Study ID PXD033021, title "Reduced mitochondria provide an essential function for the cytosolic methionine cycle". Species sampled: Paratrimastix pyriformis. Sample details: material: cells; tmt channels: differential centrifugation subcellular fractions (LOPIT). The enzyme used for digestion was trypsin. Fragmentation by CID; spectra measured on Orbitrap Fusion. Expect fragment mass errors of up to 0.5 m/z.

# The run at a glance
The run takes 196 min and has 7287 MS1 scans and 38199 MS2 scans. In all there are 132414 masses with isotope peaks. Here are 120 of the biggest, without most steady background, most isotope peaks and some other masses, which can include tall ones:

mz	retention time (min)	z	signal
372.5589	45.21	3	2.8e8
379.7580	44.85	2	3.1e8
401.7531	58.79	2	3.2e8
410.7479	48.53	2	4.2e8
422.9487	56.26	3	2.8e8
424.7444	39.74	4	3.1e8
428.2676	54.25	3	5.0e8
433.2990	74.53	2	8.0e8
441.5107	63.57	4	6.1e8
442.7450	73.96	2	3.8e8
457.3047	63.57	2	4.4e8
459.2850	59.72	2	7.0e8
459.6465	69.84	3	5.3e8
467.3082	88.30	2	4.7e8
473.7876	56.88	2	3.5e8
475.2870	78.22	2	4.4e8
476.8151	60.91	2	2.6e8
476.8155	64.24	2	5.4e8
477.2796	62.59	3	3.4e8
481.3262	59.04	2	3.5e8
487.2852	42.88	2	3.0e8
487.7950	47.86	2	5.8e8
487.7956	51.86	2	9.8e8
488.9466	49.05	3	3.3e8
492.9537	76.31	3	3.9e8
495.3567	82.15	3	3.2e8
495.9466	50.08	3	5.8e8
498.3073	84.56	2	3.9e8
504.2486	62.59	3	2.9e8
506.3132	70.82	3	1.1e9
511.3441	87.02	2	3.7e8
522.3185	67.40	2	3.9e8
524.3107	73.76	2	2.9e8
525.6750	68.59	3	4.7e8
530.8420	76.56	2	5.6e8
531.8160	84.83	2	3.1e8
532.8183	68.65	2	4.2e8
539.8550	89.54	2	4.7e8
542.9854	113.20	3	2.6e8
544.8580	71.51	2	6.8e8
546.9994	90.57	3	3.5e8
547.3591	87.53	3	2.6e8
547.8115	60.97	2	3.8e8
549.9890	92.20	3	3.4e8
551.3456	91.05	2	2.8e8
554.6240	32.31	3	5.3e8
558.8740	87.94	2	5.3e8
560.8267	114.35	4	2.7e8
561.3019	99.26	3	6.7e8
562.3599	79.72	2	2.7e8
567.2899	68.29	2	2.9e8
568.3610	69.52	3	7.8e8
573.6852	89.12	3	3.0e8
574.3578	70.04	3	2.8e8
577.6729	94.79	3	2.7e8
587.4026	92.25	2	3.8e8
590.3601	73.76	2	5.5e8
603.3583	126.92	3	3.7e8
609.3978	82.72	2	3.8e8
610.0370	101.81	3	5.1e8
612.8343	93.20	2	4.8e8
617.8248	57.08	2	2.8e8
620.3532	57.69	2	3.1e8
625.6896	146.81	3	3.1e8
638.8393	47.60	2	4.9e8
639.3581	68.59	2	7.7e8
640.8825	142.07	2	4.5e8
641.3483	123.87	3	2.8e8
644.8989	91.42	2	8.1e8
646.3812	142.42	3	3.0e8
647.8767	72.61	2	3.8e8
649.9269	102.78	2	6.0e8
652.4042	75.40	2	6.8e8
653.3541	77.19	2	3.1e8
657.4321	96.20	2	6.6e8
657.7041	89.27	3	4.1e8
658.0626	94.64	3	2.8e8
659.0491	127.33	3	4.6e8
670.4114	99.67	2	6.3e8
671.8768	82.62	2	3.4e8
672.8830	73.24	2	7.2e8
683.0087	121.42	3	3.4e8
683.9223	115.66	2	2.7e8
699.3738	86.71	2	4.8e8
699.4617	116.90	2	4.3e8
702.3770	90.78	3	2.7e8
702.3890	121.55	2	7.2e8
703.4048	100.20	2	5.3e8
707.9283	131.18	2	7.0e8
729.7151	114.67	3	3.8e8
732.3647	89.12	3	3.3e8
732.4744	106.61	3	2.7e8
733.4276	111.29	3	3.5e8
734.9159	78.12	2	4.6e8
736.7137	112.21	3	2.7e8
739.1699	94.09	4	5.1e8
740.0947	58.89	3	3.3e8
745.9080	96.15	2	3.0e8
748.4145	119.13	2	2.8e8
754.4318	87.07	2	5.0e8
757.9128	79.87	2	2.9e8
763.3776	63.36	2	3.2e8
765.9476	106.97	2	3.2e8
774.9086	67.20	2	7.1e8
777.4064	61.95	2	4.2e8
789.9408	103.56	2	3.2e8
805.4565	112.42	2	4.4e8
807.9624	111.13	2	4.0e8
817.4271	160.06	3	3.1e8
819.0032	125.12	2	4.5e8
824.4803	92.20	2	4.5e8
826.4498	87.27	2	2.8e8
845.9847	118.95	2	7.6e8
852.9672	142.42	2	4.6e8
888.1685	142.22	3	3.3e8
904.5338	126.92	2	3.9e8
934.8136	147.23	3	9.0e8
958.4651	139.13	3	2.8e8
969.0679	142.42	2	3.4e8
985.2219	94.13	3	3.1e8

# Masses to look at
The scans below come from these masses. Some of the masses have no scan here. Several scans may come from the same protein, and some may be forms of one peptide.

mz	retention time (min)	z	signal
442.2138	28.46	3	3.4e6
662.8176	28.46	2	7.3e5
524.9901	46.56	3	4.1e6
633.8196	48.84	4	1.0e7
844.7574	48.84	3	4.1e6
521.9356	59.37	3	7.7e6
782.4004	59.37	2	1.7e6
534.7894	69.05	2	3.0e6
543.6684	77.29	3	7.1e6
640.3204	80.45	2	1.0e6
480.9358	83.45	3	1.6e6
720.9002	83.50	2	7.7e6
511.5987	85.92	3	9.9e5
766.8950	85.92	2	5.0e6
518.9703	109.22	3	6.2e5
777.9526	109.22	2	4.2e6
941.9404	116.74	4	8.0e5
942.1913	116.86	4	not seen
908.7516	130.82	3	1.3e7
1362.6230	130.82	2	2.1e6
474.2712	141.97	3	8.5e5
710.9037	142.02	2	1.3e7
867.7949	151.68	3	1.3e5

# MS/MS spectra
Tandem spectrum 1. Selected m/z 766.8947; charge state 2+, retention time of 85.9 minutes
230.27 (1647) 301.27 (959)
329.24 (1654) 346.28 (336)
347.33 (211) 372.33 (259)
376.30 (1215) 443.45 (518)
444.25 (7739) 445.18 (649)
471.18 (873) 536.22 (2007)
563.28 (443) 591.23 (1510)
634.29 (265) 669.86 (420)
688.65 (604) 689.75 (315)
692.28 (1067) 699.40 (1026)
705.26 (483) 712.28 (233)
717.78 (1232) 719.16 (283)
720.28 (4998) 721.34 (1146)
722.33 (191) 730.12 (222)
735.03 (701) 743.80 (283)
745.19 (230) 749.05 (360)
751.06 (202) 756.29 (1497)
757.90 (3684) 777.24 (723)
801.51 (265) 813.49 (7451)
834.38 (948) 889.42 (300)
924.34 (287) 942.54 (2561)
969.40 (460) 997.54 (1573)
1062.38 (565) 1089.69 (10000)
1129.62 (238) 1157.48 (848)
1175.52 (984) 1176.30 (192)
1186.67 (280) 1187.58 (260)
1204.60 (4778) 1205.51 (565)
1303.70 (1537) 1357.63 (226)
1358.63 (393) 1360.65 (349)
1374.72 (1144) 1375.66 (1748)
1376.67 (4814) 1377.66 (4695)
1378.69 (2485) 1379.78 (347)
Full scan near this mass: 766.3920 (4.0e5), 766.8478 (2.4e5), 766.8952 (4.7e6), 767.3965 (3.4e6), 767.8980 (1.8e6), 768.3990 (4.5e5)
Top candidate: [TMT6plex]-VDFEGGYC[Carbamidomethyl]K[TMT6plex] (very high, 99%)
Assignments:
m/z 376.30: y1
m/z 536.22: y2
m/z 699.40: y3
m/z 756.29: y4
m/z 813.49: y5
m/z 942.54: y6
m/z 1089.69: y7
m/z 1204.60: y8
m/z 329.24: b1
m/z 444.25: b2
m/z 591.23: b3
m/z 720.28: b4
m/z 777.24: b5
m/z 834.38: b6
m/z 997.54: b7
m/z 1157.48: b8
m/z 924.34: y6-H2O
m/z 1186.67: y8-H2O
m/z 301.27: a1
m/z 563.28: a3
m/z 1129.62: a8
m/z 757.90: p-H2O^2
m/z 445.18: b2 isotope
m/z 721.34: b4 isotope
m/z 1205.51: y8 isotope

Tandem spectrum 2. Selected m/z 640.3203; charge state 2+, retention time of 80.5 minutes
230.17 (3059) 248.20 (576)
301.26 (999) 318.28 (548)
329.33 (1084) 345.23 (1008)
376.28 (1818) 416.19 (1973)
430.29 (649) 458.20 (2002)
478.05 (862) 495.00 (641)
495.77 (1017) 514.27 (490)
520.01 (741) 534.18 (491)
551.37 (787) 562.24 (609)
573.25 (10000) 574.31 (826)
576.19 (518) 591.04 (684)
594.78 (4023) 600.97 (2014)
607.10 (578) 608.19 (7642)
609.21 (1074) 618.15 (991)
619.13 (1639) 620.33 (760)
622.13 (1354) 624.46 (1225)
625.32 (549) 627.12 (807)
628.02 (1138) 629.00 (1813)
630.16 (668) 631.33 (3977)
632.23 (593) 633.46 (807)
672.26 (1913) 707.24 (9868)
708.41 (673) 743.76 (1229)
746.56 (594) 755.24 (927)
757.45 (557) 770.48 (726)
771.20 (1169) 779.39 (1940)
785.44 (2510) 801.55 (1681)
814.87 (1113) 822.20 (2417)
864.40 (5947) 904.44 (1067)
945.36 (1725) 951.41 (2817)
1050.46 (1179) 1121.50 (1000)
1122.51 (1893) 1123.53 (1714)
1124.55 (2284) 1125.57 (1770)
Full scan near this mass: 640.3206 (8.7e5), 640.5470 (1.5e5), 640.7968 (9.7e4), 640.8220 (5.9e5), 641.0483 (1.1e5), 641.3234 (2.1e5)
Top candidate: [TMT6plex]-VEDVLC[Carbamidomethyl]C[Carbamidomethyl]R (very high, 99%)
Assignments:
m/z 495.00: y3
m/z 608.19: y4
m/z 707.24: y5
m/z 822.20: y6
m/z 951.41: y7
m/z 458.20: b2
m/z 573.25: b3
m/z 672.26: b4
m/z 785.44: b5
m/z 945.36: b6
m/z 478.05: y3-NH3
m/z 301.26: a1
m/z 430.29: a2
m/z 757.45: a5
m/z 631.33: p-H2O^2
m/z 574.31: b3 isotope
m/z 609.21: y4 isotope
m/z 708.41: y5 isotope

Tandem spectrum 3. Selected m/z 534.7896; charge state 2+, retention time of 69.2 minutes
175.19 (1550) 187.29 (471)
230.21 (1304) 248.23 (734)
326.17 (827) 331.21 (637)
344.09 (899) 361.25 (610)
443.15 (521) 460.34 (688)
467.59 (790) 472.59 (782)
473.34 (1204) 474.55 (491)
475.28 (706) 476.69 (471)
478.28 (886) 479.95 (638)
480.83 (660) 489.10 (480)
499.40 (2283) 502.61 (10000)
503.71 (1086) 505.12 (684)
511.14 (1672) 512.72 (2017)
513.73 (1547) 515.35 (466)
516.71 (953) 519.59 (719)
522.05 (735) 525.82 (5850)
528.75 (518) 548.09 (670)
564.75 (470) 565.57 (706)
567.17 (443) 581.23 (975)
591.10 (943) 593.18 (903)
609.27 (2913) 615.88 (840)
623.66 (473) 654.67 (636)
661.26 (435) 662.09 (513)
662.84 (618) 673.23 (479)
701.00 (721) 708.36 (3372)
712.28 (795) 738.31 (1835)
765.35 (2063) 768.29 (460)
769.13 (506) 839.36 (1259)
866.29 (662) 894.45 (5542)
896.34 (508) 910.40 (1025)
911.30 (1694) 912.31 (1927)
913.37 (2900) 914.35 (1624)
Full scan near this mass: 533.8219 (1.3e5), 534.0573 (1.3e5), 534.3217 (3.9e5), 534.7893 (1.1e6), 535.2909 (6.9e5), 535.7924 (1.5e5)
Top candidate: [TMT6plex]-TFMVGER (very high, 99%)
Assignments:
m/z 175.19: y1
m/z 591.10: y5
m/z 738.31: y6
m/z 331.21: b1
m/z 478.28: b2
m/z 609.27: b3
m/z 708.36: b4
m/z 765.35: b5
m/z 894.45: b6
m/z 344.09: y3-NH3
m/z 443.15: y4-NH3
m/z 581.23: a3
m/z 525.82: p-H2O^2

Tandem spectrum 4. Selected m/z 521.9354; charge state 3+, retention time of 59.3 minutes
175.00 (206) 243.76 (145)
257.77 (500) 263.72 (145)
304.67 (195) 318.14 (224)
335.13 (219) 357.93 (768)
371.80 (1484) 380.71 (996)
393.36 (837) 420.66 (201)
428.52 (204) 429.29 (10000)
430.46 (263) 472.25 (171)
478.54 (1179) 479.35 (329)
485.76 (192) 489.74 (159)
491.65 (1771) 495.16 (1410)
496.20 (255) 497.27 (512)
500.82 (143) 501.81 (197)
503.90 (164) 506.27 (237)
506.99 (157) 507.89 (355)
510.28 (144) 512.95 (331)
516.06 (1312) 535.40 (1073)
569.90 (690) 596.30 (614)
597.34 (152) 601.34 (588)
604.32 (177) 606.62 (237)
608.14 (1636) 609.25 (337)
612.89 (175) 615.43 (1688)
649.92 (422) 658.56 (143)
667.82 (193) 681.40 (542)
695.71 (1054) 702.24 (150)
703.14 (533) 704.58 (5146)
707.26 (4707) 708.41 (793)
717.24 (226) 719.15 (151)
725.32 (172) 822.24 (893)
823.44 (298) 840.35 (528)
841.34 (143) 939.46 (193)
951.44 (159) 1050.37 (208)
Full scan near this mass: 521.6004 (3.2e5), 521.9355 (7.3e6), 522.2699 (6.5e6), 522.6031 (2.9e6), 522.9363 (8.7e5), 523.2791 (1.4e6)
Against scan 2, this peptide measures about 284.16 Da heavier. The peaks in common include that scan's y3, y4, y5 and y6.
Top candidate: [TMT6plex]-QRVEDVLC[Carbamidomethyl]C[Carbamidomethyl]R (very high, 99%)
Assignments:
m/z 175.00: y1
m/z 335.13: y2
m/z 495.16: y3
m/z 608.14: y4
m/z 707.26: y5
m/z 822.24: y6
m/z 1050.37: y8
m/z 257.77: b2^2
m/z 371.80: b4^2
m/z 429.29: b5^2
m/z 478.54: b6^2
m/z 535.40: b7^2
m/z 615.43: b8^2
m/z 695.71: b9^2
m/z 497.27: b2-NH3
m/z 596.30: b3-NH3
m/z 840.35: b5-NH3
m/z 516.06: p-H2O^3
m/z 597.34: b3-NH3 isotope
m/z 609.25: y4 isotope
m/z 708.41: y5 isotope
m/z 823.44: y6 isotope
m/z 841.34: b5-NH3 isotope

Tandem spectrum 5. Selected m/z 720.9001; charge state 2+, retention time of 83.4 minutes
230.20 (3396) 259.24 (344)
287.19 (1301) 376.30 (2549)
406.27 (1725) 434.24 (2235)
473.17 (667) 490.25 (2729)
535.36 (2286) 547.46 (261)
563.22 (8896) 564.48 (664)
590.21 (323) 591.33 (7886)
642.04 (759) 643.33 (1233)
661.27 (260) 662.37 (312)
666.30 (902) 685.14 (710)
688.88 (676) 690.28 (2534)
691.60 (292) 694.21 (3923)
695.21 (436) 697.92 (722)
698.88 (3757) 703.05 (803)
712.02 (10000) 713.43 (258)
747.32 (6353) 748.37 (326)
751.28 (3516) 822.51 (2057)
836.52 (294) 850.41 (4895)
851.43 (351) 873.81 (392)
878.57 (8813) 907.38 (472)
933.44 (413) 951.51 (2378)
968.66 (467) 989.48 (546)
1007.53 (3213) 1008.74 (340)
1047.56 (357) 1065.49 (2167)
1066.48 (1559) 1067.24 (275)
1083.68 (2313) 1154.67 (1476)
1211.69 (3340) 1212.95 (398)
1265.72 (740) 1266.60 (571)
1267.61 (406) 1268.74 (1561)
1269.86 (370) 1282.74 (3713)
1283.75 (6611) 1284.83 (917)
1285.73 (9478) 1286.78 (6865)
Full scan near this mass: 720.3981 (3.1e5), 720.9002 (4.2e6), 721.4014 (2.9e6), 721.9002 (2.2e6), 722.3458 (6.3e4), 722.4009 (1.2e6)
Top candidate: [TMT6plex]-GFEMGVTNK[TMT6plex] (very high, 99%)
Assignments:
m/z 376.30: y1
m/z 490.25: y2
m/z 591.33: y3
m/z 690.28: y4
m/z 747.32: y5
m/z 878.57: y6
m/z 1007.53: y7
m/z 1154.67: y8
m/z 287.19: b1
m/z 434.24: b2
m/z 563.22: b3
m/z 694.21: b4
m/z 751.28: b5
m/z 850.41: b6
m/z 951.51: b7
m/z 1065.49: b8
m/z 473.17: y2-NH3
m/z 989.48: y7-H2O
m/z 933.44: b7-H2O
m/z 1047.56: b8-H2O
m/z 259.24: a1
m/z 406.27: a2
m/z 535.36: a3
m/z 666.30: a4
m/z 712.02: p-H2O^2
m/z 695.21: b4 isotope
m/z 748.37: y5 isotope
m/z 851.43: b6 isotope
m/z 1066.48: b8 isotope

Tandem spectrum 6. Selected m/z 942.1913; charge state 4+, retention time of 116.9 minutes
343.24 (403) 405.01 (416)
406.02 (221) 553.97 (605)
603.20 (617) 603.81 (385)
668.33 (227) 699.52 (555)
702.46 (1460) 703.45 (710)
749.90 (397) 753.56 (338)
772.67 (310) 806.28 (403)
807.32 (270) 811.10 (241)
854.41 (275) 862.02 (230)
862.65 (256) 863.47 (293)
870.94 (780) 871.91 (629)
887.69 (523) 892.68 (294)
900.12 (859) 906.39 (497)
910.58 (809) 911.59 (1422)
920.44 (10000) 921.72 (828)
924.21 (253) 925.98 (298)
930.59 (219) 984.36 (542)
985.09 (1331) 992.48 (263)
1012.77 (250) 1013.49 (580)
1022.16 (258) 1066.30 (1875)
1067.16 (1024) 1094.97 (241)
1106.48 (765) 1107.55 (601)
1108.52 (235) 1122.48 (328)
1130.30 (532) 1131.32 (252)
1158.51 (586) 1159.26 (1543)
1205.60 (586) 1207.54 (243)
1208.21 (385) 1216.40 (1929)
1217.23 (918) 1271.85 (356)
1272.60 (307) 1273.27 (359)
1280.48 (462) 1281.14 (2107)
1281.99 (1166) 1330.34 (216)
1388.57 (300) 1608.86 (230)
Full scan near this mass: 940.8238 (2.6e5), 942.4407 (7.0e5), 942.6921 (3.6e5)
Top candidate: [TMT6plex]-LPYVC[Carbamidomethyl]EDVEDGQYNIEITC[Carbamidomethyl]DGSEPHQQALR at M+1 (very high, 98%)
Assignments:
m/z 1122.48: y10
m/z 749.90: y13^2
m/z 870.94: y15^2
m/z 984.36: y17^2
m/z 1066.30: y18^2
m/z 1130.30: y19^2
m/z 1158.51: y20^2
m/z 1216.40: y21^2
m/z 1280.48: y22^2
m/z 1330.34: y23^2
m/z 343.24: b1
m/z 702.46: b4
m/z 1106.48: b7
m/z 1205.60: b8
m/z 703.45: b4 isotope
m/z 1107.55: b7 isotope

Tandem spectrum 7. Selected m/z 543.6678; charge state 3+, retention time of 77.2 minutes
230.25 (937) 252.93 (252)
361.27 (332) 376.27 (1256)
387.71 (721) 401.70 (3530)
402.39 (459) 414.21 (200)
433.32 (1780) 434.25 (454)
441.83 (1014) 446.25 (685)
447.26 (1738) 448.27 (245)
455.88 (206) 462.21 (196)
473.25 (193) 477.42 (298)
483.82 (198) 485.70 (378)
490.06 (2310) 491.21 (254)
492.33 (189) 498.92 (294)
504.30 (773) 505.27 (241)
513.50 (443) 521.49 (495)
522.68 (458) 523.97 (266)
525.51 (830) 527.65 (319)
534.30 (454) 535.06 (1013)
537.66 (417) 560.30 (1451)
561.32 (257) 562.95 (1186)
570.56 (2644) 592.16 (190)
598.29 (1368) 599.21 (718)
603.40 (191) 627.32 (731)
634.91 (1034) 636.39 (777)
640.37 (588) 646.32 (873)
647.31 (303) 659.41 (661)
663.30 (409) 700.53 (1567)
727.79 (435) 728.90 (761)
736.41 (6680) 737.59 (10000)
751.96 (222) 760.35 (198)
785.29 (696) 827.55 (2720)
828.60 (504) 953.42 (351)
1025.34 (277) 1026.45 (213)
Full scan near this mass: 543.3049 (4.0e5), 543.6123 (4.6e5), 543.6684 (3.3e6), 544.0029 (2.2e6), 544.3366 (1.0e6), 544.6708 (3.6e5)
Top candidate: [TMT6plex]-MEGVRPAVLAK[TMT6plex] (very high, 99%)
Assignments:
m/z 376.27: y1
m/z 447.26: y2
m/z 560.30: y3
m/z 659.41: y4
m/z 827.55: y6
m/z 414.21: y6^2
m/z 570.56: y9^2
m/z 634.91: y10^2
m/z 361.27: b1
m/z 646.32: b4
m/z 401.70: b5^2
m/z 485.70: b7^2
m/z 535.06: b8^2
m/z 627.32: b10^2
m/z 953.42: b7-NH3
m/z 462.21: a2
m/z 448.27: y2 isotope
m/z 561.32: y3 isotope
m/z 647.31: b4 isotope
m/z 828.60: y6 isotope

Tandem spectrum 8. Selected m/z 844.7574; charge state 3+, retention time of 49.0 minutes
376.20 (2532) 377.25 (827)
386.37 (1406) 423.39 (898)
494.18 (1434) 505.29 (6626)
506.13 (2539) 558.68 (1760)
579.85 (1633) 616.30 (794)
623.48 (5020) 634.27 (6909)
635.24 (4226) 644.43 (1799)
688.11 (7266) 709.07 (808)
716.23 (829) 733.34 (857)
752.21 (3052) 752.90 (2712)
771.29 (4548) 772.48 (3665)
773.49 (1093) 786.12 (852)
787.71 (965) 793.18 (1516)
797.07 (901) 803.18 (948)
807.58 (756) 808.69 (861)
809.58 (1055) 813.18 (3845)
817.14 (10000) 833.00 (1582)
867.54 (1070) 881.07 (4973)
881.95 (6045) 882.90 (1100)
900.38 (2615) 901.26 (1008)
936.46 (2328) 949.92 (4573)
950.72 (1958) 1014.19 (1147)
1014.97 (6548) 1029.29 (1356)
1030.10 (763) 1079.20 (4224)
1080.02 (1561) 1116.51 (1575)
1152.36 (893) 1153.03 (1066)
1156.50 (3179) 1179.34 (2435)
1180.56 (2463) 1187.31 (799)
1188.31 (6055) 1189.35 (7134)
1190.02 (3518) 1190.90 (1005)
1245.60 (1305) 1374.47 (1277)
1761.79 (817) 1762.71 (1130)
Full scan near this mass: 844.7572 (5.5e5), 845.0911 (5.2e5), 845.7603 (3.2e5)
Top candidate: [TMT6plex]-K[TMT6plex]EEAAEEEEEEHEEK[TMT6plex] (very high, 99%)
Assignments:
m/z 376.20: y1
m/z 505.29: y2
m/z 634.27: y3
m/z 771.29: y4
m/z 386.37: y4^2
m/z 900.38: y5
m/z 579.85: y7^2
m/z 644.43: y8^2
m/z 709.07: y9^2
m/z 423.39: b3^2
m/z 494.18: b5^2
m/z 1116.51: b6
m/z 558.68: b6^2
m/z 1245.60: b7
m/z 623.48: b7^2
m/z 688.11: b8^2
m/z 752.21: b9^2
m/z 817.14: b10^2
m/z 1761.79: b11
m/z 881.07: b11^2
m/z 949.92: b12^2
m/z 1014.97: b13^2
m/z 1079.20: b14^2
m/z 616.30: y3-H2O
m/z 377.25: y1 isotope
m/z 506.13: y2 isotope
m/z 901.26: y5 isotope

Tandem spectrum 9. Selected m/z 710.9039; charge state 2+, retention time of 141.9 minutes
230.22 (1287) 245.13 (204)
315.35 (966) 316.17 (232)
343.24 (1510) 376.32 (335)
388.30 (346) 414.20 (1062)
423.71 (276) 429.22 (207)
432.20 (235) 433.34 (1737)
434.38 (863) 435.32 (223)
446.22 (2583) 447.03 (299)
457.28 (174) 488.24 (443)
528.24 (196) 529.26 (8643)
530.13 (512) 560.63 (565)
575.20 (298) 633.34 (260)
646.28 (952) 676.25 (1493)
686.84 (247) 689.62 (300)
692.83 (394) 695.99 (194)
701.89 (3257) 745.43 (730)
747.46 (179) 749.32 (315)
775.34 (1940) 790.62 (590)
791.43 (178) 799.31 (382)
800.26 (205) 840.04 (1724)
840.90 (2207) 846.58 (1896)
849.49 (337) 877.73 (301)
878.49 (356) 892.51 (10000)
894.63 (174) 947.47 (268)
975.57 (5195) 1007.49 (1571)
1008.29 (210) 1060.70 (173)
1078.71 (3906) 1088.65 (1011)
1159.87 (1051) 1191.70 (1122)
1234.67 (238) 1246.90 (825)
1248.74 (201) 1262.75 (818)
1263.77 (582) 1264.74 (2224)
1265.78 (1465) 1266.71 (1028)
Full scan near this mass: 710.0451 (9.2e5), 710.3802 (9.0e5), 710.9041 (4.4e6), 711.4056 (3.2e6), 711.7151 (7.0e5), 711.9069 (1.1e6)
Top candidate: [TMT6plex]-LADFVAELASR (very high, 99%)
Assignments:
m/z 446.22: y4
m/z 575.20: y5
m/z 646.28: y6
m/z 745.43: y7
m/z 892.51: y8
m/z 1007.49: y9
m/z 1078.71: y10
m/z 343.24: b1
m/z 414.20: b2
m/z 529.26: b3
m/z 676.25: b4
m/z 775.34: b5
m/z 846.58: b6
m/z 975.57: b7
m/z 1088.65: b8
m/z 1159.87: b9
m/z 1246.90: b10
m/z 245.13: y2-NH3
m/z 429.22: y4-NH3
m/z 947.47: a7
m/z 701.89: p-H2O^2
m/z 447.03: y4 isotope
m/z 530.13: b3 isotope
m/z 1008.29: y9 isotope

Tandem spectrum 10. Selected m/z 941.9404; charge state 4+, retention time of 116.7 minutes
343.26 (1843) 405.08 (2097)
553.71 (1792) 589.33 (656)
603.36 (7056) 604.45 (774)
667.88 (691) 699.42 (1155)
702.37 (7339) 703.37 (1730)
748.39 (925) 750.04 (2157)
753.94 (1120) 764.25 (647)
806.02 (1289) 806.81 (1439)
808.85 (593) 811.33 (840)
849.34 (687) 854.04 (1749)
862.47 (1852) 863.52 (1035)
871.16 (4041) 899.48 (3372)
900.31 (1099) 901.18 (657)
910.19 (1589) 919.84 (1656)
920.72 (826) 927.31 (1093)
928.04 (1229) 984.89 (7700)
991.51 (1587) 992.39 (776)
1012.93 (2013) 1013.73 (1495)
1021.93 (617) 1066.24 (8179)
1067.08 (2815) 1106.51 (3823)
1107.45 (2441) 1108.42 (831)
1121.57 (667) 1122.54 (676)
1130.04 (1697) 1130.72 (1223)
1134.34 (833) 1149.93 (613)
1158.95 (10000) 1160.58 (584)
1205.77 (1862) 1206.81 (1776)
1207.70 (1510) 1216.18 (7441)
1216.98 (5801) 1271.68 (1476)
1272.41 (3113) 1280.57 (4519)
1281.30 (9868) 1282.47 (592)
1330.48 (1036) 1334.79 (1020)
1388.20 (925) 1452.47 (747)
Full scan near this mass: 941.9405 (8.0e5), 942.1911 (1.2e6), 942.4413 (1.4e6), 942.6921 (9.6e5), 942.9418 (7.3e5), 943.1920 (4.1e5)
Top candidate: [TMT6plex]-LPYVC[Carbamidomethyl]EDVEDGQYNIEITC[Carbamidomethyl]DGSEPHQQALR (very high, 99%)
Assignments:
m/z 849.34: y7
m/z 1122.54: y10
m/z 699.42: y12^2
m/z 750.04: y13^2
m/z 871.16: y15^2
m/z 927.31: y16^2
m/z 984.89: y17^2
m/z 1066.24: y18^2
m/z 1130.04: y19^2
m/z 1158.95: y20^2
m/z 1216.18: y21^2
m/z 811.33: y21^3
m/z 1280.57: y22^2
m/z 854.04: y22^3
m/z 1330.48: y23^2
m/z 1452.47: y25^2
m/z 1021.93: y26^3
m/z 343.26: b1
m/z 603.36: b3
m/z 702.37: b4
m/z 862.47: b5
m/z 991.51: b6
m/z 1106.51: b7
m/z 1334.79: b9
m/z 667.88: b9^2
m/z 899.48: b13^2
m/z 1012.93: b15^2
m/z 1134.34: b17^2
m/z 1271.68: y22-H2O^2
m/z 753.94: y19^3 or b11^2
m/z 604.45: b3 isotope
m/z 703.37: b4 isotope
m/z 863.52: b5 isotope
m/z 992.39: b6 isotope
m/z 1107.45: b7 isotope

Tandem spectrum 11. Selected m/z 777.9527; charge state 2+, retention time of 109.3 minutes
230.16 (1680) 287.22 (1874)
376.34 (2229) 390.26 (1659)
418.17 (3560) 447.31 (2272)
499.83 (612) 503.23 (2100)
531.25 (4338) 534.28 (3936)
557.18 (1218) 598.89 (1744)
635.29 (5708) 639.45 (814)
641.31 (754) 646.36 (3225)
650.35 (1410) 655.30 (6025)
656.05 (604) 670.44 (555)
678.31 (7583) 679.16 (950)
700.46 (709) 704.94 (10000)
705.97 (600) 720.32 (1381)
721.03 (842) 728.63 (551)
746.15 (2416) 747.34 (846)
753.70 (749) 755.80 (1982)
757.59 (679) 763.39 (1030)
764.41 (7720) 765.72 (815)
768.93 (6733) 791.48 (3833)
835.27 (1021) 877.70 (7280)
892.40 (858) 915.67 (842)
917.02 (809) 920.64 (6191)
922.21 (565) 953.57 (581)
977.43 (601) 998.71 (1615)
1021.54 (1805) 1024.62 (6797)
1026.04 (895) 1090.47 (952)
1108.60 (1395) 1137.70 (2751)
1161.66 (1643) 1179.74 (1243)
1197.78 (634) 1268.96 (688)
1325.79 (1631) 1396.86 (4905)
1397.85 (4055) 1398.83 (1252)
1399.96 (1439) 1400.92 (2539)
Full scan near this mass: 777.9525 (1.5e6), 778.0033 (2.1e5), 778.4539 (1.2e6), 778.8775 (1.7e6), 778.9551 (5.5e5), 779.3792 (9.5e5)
Top candidate: [TMT6plex]-GMLFIETSAK[TMT6plex] (very high, 99%)
Assignments:
m/z 376.34: y1
m/z 447.31: y2
m/z 534.28: y3
m/z 635.29: y4
m/z 764.41: y5
m/z 877.70: y6
m/z 1024.62: y7
m/z 1137.70: y8
m/z 287.22: b1
m/z 418.17: b2
m/z 531.25: b3
m/z 678.31: b4
m/z 791.48: b5
m/z 920.64: b6
m/z 1021.54: b7
m/z 1108.60: b8
m/z 1179.74: b9
m/z 1090.47: b8-H2O
m/z 1161.66: b9-H2O
m/z 390.26: a2
m/z 503.23: a3
m/z 650.35: a4
m/z 768.93: p-H2O^2
m/z 679.16: b4 isotope

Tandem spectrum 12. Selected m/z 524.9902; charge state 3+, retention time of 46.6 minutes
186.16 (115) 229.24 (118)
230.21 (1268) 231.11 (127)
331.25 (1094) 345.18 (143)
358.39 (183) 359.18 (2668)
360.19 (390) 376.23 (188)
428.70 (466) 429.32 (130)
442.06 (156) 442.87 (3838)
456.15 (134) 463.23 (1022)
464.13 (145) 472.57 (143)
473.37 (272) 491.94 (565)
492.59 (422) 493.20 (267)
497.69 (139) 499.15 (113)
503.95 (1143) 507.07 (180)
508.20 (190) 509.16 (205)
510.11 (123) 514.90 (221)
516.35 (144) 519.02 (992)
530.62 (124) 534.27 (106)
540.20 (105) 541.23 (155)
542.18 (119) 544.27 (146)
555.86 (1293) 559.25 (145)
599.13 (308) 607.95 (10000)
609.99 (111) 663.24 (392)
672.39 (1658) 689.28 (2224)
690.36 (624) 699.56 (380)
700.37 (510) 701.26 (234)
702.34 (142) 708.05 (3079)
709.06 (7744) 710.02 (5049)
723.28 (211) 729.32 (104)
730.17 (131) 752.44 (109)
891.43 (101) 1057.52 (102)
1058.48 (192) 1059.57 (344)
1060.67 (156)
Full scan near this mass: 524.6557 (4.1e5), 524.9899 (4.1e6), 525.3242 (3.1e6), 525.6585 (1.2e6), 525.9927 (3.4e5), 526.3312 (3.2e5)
Top candidate: [TMT6plex]-EPAK[TMT6plex]PESK[TMT6plex] (moderate, 65%); something unlisted (very low, 35%)
Assignments:
m/z 463.23: y2
m/z 689.28: y4
m/z 607.95: y7^2
m/z 359.18: b1
m/z 442.87: b4^2
m/z 555.86: b6^2
m/z 672.39: y4-NH3
m/z 514.90: y5-H2O^2
m/z 509.16: b3-H2O
m/z 331.25: a1
m/z 519.02: p-H2O^3
m/z 360.19: b1 isotope
m/z 464.13: y2 isotope
m/z 690.36: y4 isotope

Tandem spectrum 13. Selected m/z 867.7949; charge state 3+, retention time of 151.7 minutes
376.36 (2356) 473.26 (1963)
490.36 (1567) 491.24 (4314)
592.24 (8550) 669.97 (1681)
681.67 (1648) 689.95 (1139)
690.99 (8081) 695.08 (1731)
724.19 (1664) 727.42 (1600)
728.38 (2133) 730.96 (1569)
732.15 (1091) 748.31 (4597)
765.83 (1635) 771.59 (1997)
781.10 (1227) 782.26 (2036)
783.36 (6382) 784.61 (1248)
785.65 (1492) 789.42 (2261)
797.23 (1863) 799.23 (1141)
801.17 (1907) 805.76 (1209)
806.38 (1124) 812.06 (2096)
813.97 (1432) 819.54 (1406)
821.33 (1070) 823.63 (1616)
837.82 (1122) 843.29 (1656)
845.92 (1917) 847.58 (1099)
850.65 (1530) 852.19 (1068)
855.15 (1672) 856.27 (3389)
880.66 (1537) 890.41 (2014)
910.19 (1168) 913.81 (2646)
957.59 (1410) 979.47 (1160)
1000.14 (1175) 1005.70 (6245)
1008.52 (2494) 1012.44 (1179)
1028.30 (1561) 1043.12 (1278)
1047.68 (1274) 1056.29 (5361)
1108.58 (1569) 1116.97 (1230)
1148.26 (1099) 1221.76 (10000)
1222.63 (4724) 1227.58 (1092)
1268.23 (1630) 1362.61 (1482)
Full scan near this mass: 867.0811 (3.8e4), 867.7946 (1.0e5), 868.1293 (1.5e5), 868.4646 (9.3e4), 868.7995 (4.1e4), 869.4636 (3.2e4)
Top candidate: [TMT6plex]-YYNIPVEIPAGFEMGVTN[Deamidated]K[TMT6plex] (very high, 98%)
Assignments:
m/z 376.36: y1
m/z 491.24: y2
m/z 592.24: y3
m/z 748.31: y5
m/z 1008.52: y7
m/z 690.99: y11^2
m/z 812.06: y13^2
m/z 910.19: y15^2
m/z 783.36: b4
m/z 979.47: b6
m/z 1108.58: b7
m/z 1221.76: b8
m/z 724.19: b11^2
m/z 797.23: b12^2
m/z 1005.70: b16^2
m/z 1056.29: b17^2
m/z 473.26: y2-H2O
m/z 1222.63: b8 isotope

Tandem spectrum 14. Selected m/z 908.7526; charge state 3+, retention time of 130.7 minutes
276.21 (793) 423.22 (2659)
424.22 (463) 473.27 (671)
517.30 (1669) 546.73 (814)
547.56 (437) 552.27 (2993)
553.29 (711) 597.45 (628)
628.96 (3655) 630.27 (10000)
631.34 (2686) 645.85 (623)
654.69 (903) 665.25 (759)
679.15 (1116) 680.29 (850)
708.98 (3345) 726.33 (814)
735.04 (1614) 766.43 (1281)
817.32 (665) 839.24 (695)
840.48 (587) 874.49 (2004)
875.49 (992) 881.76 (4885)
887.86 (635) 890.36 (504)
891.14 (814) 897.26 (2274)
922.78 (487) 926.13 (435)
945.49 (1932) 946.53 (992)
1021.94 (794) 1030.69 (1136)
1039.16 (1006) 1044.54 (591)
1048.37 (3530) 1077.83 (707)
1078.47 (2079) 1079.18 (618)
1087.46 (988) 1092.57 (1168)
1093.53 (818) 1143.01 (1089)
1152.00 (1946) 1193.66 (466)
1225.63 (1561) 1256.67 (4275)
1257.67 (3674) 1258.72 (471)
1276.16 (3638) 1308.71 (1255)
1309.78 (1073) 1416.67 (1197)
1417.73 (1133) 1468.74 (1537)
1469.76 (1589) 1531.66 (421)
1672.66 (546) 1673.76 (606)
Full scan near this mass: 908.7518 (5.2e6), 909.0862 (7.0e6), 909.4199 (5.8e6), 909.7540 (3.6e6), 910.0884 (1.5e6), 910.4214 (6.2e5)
Top candidate: [TMT6plex]-GTEIPFAM[Oxidation]TDC[Carbamidomethyl]PDYDTLEFTR (very high, 99%)
Assignments:
m/z 276.21: y2
m/z 423.22: y3
m/z 552.27: y4
m/z 665.25: y5
m/z 766.43: y6
m/z 1044.54: y8
m/z 1256.67: y10
m/z 628.96: y10^2
m/z 1416.67: y11
m/z 708.98: y11^2
m/z 1531.66: y12
m/z 890.36: y14^2
m/z 926.13: y15^2
m/z 1048.37: y17^2
m/z 517.30: b3
m/z 630.27: b4
m/z 874.49: b6
m/z 945.49: b7
m/z 473.27: b7^2
m/z 1092.57: b8
m/z 1193.66: b9
m/z 597.45: b9^2
m/z 1308.71: b10
m/z 654.69: b10^2
m/z 1468.74: b11
m/z 735.04: b11^2
m/z 1030.69: b16^2
m/z 1087.46: b17^2
m/z 1152.00: b18^2
m/z 1039.16: y17-H2O^2
m/z 645.85: b10-H2O^2
m/z 1078.47: b17-H2O^2 or b17-NH3^2
m/z 424.22: y3 isotope
m/z 553.29: y4 isotope
m/z 631.34: b4 isotope
m/z 875.49: b6 isotope
m/z 946.53: b7 isotope
m/z 1093.53: b8 isotope
m/z 1257.67: y10 isotope
m/z 1309.78: b10 isotope
m/z 1417.73: y11 isotope
m/z 1469.76: b11 isotope

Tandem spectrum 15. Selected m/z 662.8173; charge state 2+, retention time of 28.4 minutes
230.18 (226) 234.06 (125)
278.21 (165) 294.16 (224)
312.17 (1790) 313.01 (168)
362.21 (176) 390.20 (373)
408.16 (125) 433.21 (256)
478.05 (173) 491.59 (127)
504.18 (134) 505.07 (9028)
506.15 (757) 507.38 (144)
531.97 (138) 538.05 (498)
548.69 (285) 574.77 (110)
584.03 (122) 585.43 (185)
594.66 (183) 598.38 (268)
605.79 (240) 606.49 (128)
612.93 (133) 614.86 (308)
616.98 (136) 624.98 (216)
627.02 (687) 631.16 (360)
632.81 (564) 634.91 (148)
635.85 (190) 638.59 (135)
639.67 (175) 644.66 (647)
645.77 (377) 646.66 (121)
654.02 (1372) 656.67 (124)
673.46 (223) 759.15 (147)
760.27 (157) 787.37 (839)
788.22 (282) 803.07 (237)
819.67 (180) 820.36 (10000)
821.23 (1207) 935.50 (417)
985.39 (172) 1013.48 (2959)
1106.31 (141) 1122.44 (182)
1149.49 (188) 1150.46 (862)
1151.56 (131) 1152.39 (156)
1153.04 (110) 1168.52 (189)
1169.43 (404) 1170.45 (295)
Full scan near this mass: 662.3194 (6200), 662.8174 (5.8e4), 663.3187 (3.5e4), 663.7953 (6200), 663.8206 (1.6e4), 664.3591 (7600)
Top candidate: [TMT6plex]-C[Carbamidomethyl]DPANPEHR (very high, 99%)
Assignments:
m/z 312.17: y2
m/z 820.36: y7
m/z 935.50: y8
m/z 390.20: b1
m/z 505.07: b2
m/z 673.46: b4
m/z 787.37: b5
m/z 1013.48: b7
m/z 1150.46: b8
m/z 294.16: y2-H2O
m/z 654.02: p-H2O^2
m/z 506.15: b2 isotope
m/z 788.22: b5 isotope
m/z 821.23: y7 isotope
m/z 1151.56: b8 isotope

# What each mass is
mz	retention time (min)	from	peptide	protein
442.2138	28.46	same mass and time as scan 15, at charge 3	[TMT6plex]-C[Carbamidomethyl]DPANPEHR	DNA helicase (A0ABQ8ULA4)
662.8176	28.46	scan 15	[TMT6plex]-C[Carbamidomethyl]DPANPEHR	DNA helicase (A0ABQ8ULA4)
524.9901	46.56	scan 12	[TMT6plex]-EPAK[TMT6plex]PESK[TMT6plex] (uncertain)	DNA helicase (A0ABQ8ULA4), if the peptide is right
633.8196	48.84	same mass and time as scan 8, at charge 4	[TMT6plex]-K[TMT6plex]EEAAEEEEEEHEEK[TMT6plex]	DNA helicase (A0ABQ8ULA4)
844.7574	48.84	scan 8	[TMT6plex]-K[TMT6plex]EEAAEEEEEEHEEK[TMT6plex]	DNA helicase (A0ABQ8ULA4)
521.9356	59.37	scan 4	[TMT6plex]-QRVEDVLC[Carbamidomethyl]C[Carbamidomethyl]R	DNA helicase (A0ABQ8ULA4)
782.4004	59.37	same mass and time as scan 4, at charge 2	[TMT6plex]-QRVEDVLC[Carbamidomethyl]C[Carbamidomethyl]R	DNA helicase (A0ABQ8ULA4)
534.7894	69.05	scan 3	[TMT6plex]-TFMVGER	DNA helicase (A0ABQ8ULA4)
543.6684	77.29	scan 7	[TMT6plex]-MEGVRPAVLAK[TMT6plex]	Activator of Hsp90 ATPase AHSA1-like N-terminal domain-containing protein (A0ABQ8UR14)
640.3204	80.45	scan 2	[TMT6plex]-VEDVLC[Carbamidomethyl]C[Carbamidomethyl]R	DNA helicase (A0ABQ8ULA4)
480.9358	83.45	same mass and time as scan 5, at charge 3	[TMT6plex]-GFEMGVTNK[TMT6plex]	DNA helicase (A0ABQ8ULA4)
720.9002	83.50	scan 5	[TMT6plex]-GFEMGVTNK[TMT6plex]	DNA helicase (A0ABQ8ULA4)
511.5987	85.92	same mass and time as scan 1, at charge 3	[TMT6plex]-VDFEGGYC[Carbamidomethyl]K[TMT6plex]	Activator of Hsp90 ATPase AHSA1-like N-terminal domain-containing protein (A0ABQ8UR14)
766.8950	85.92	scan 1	[TMT6plex]-VDFEGGYC[Carbamidomethyl]K[TMT6plex]	Activator of Hsp90 ATPase AHSA1-like N-terminal domain-containing protein (A0ABQ8UR14)
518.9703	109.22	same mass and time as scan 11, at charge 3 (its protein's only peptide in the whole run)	[TMT6plex]-GMLFIETSAK[TMT6plex]	Ras-related protein RABC1 (A0ABQ8UFP7) (rests on one peptide)
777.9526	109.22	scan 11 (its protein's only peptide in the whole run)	[TMT6plex]-GMLFIETSAK[TMT6plex]	Ras-related protein RABC1 (A0ABQ8UFP7) (rests on one peptide)
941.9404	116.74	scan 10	[TMT6plex]-LPYVC[Carbamidomethyl]EDVEDGQYNIEITC[Carbamidomethyl]DGSEPHQQALR	Activator of Hsp90 ATPase AHSA1-like N-terminal domain-containing protein (A0ABQ8UR14)
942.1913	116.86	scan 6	[TMT6plex]-LPYVC[Carbamidomethyl]EDVEDGQYNIEITC[Carbamidomethyl]DGSEPHQQALR at M+1	Activator of Hsp90 ATPase AHSA1-like N-terminal domain-containing protein (A0ABQ8UR14)
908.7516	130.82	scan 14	[TMT6plex]-GTEIPFAM[Oxidation]TDC[Carbamidomethyl]PDYDTLEFTR	DNA helicase (A0ABQ8ULA4)
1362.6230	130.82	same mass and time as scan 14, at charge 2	[TMT6plex]-GTEIPFAM[Oxidation]TDC[Carbamidomethyl]PDYDTLEFTR	DNA helicase (A0ABQ8ULA4)
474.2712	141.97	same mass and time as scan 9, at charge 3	[TMT6plex]-LADFVAELASR	Activator of Hsp90 ATPase AHSA1-like N-terminal domain-containing protein (A0ABQ8UR14)
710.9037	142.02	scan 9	[TMT6plex]-LADFVAELASR	Activator of Hsp90 ATPase AHSA1-like N-terminal domain-containing protein (A0ABQ8UR14)
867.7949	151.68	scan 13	[TMT6plex]-YYNIPVEIPAGFEMGVTN[Deamidated]K[TMT6plex]	DNA helicase (A0ABQ8ULA4)

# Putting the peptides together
- Scans 1, 6, 7, 9 and 10: 4 peptides of Activator of Hsp90 ATPase AHSA1-like N-terminal domain-containing protein (PAPYR_2307, A0ABQ8UR14). These scans cover residues 57-65, 132-161 and 164-185 of its 185 residues.
- Scans 2, 3, 4, 5, 8, 13, 14 and 15: 8 peptides of DNA helicase (PAPYR_5678, A0ABQ8ULA4). These scans cover residues 922-940, 1051-1057, 1147-1161 and 1271-1310 of its 1495 residues. Scan 12 may belong here too.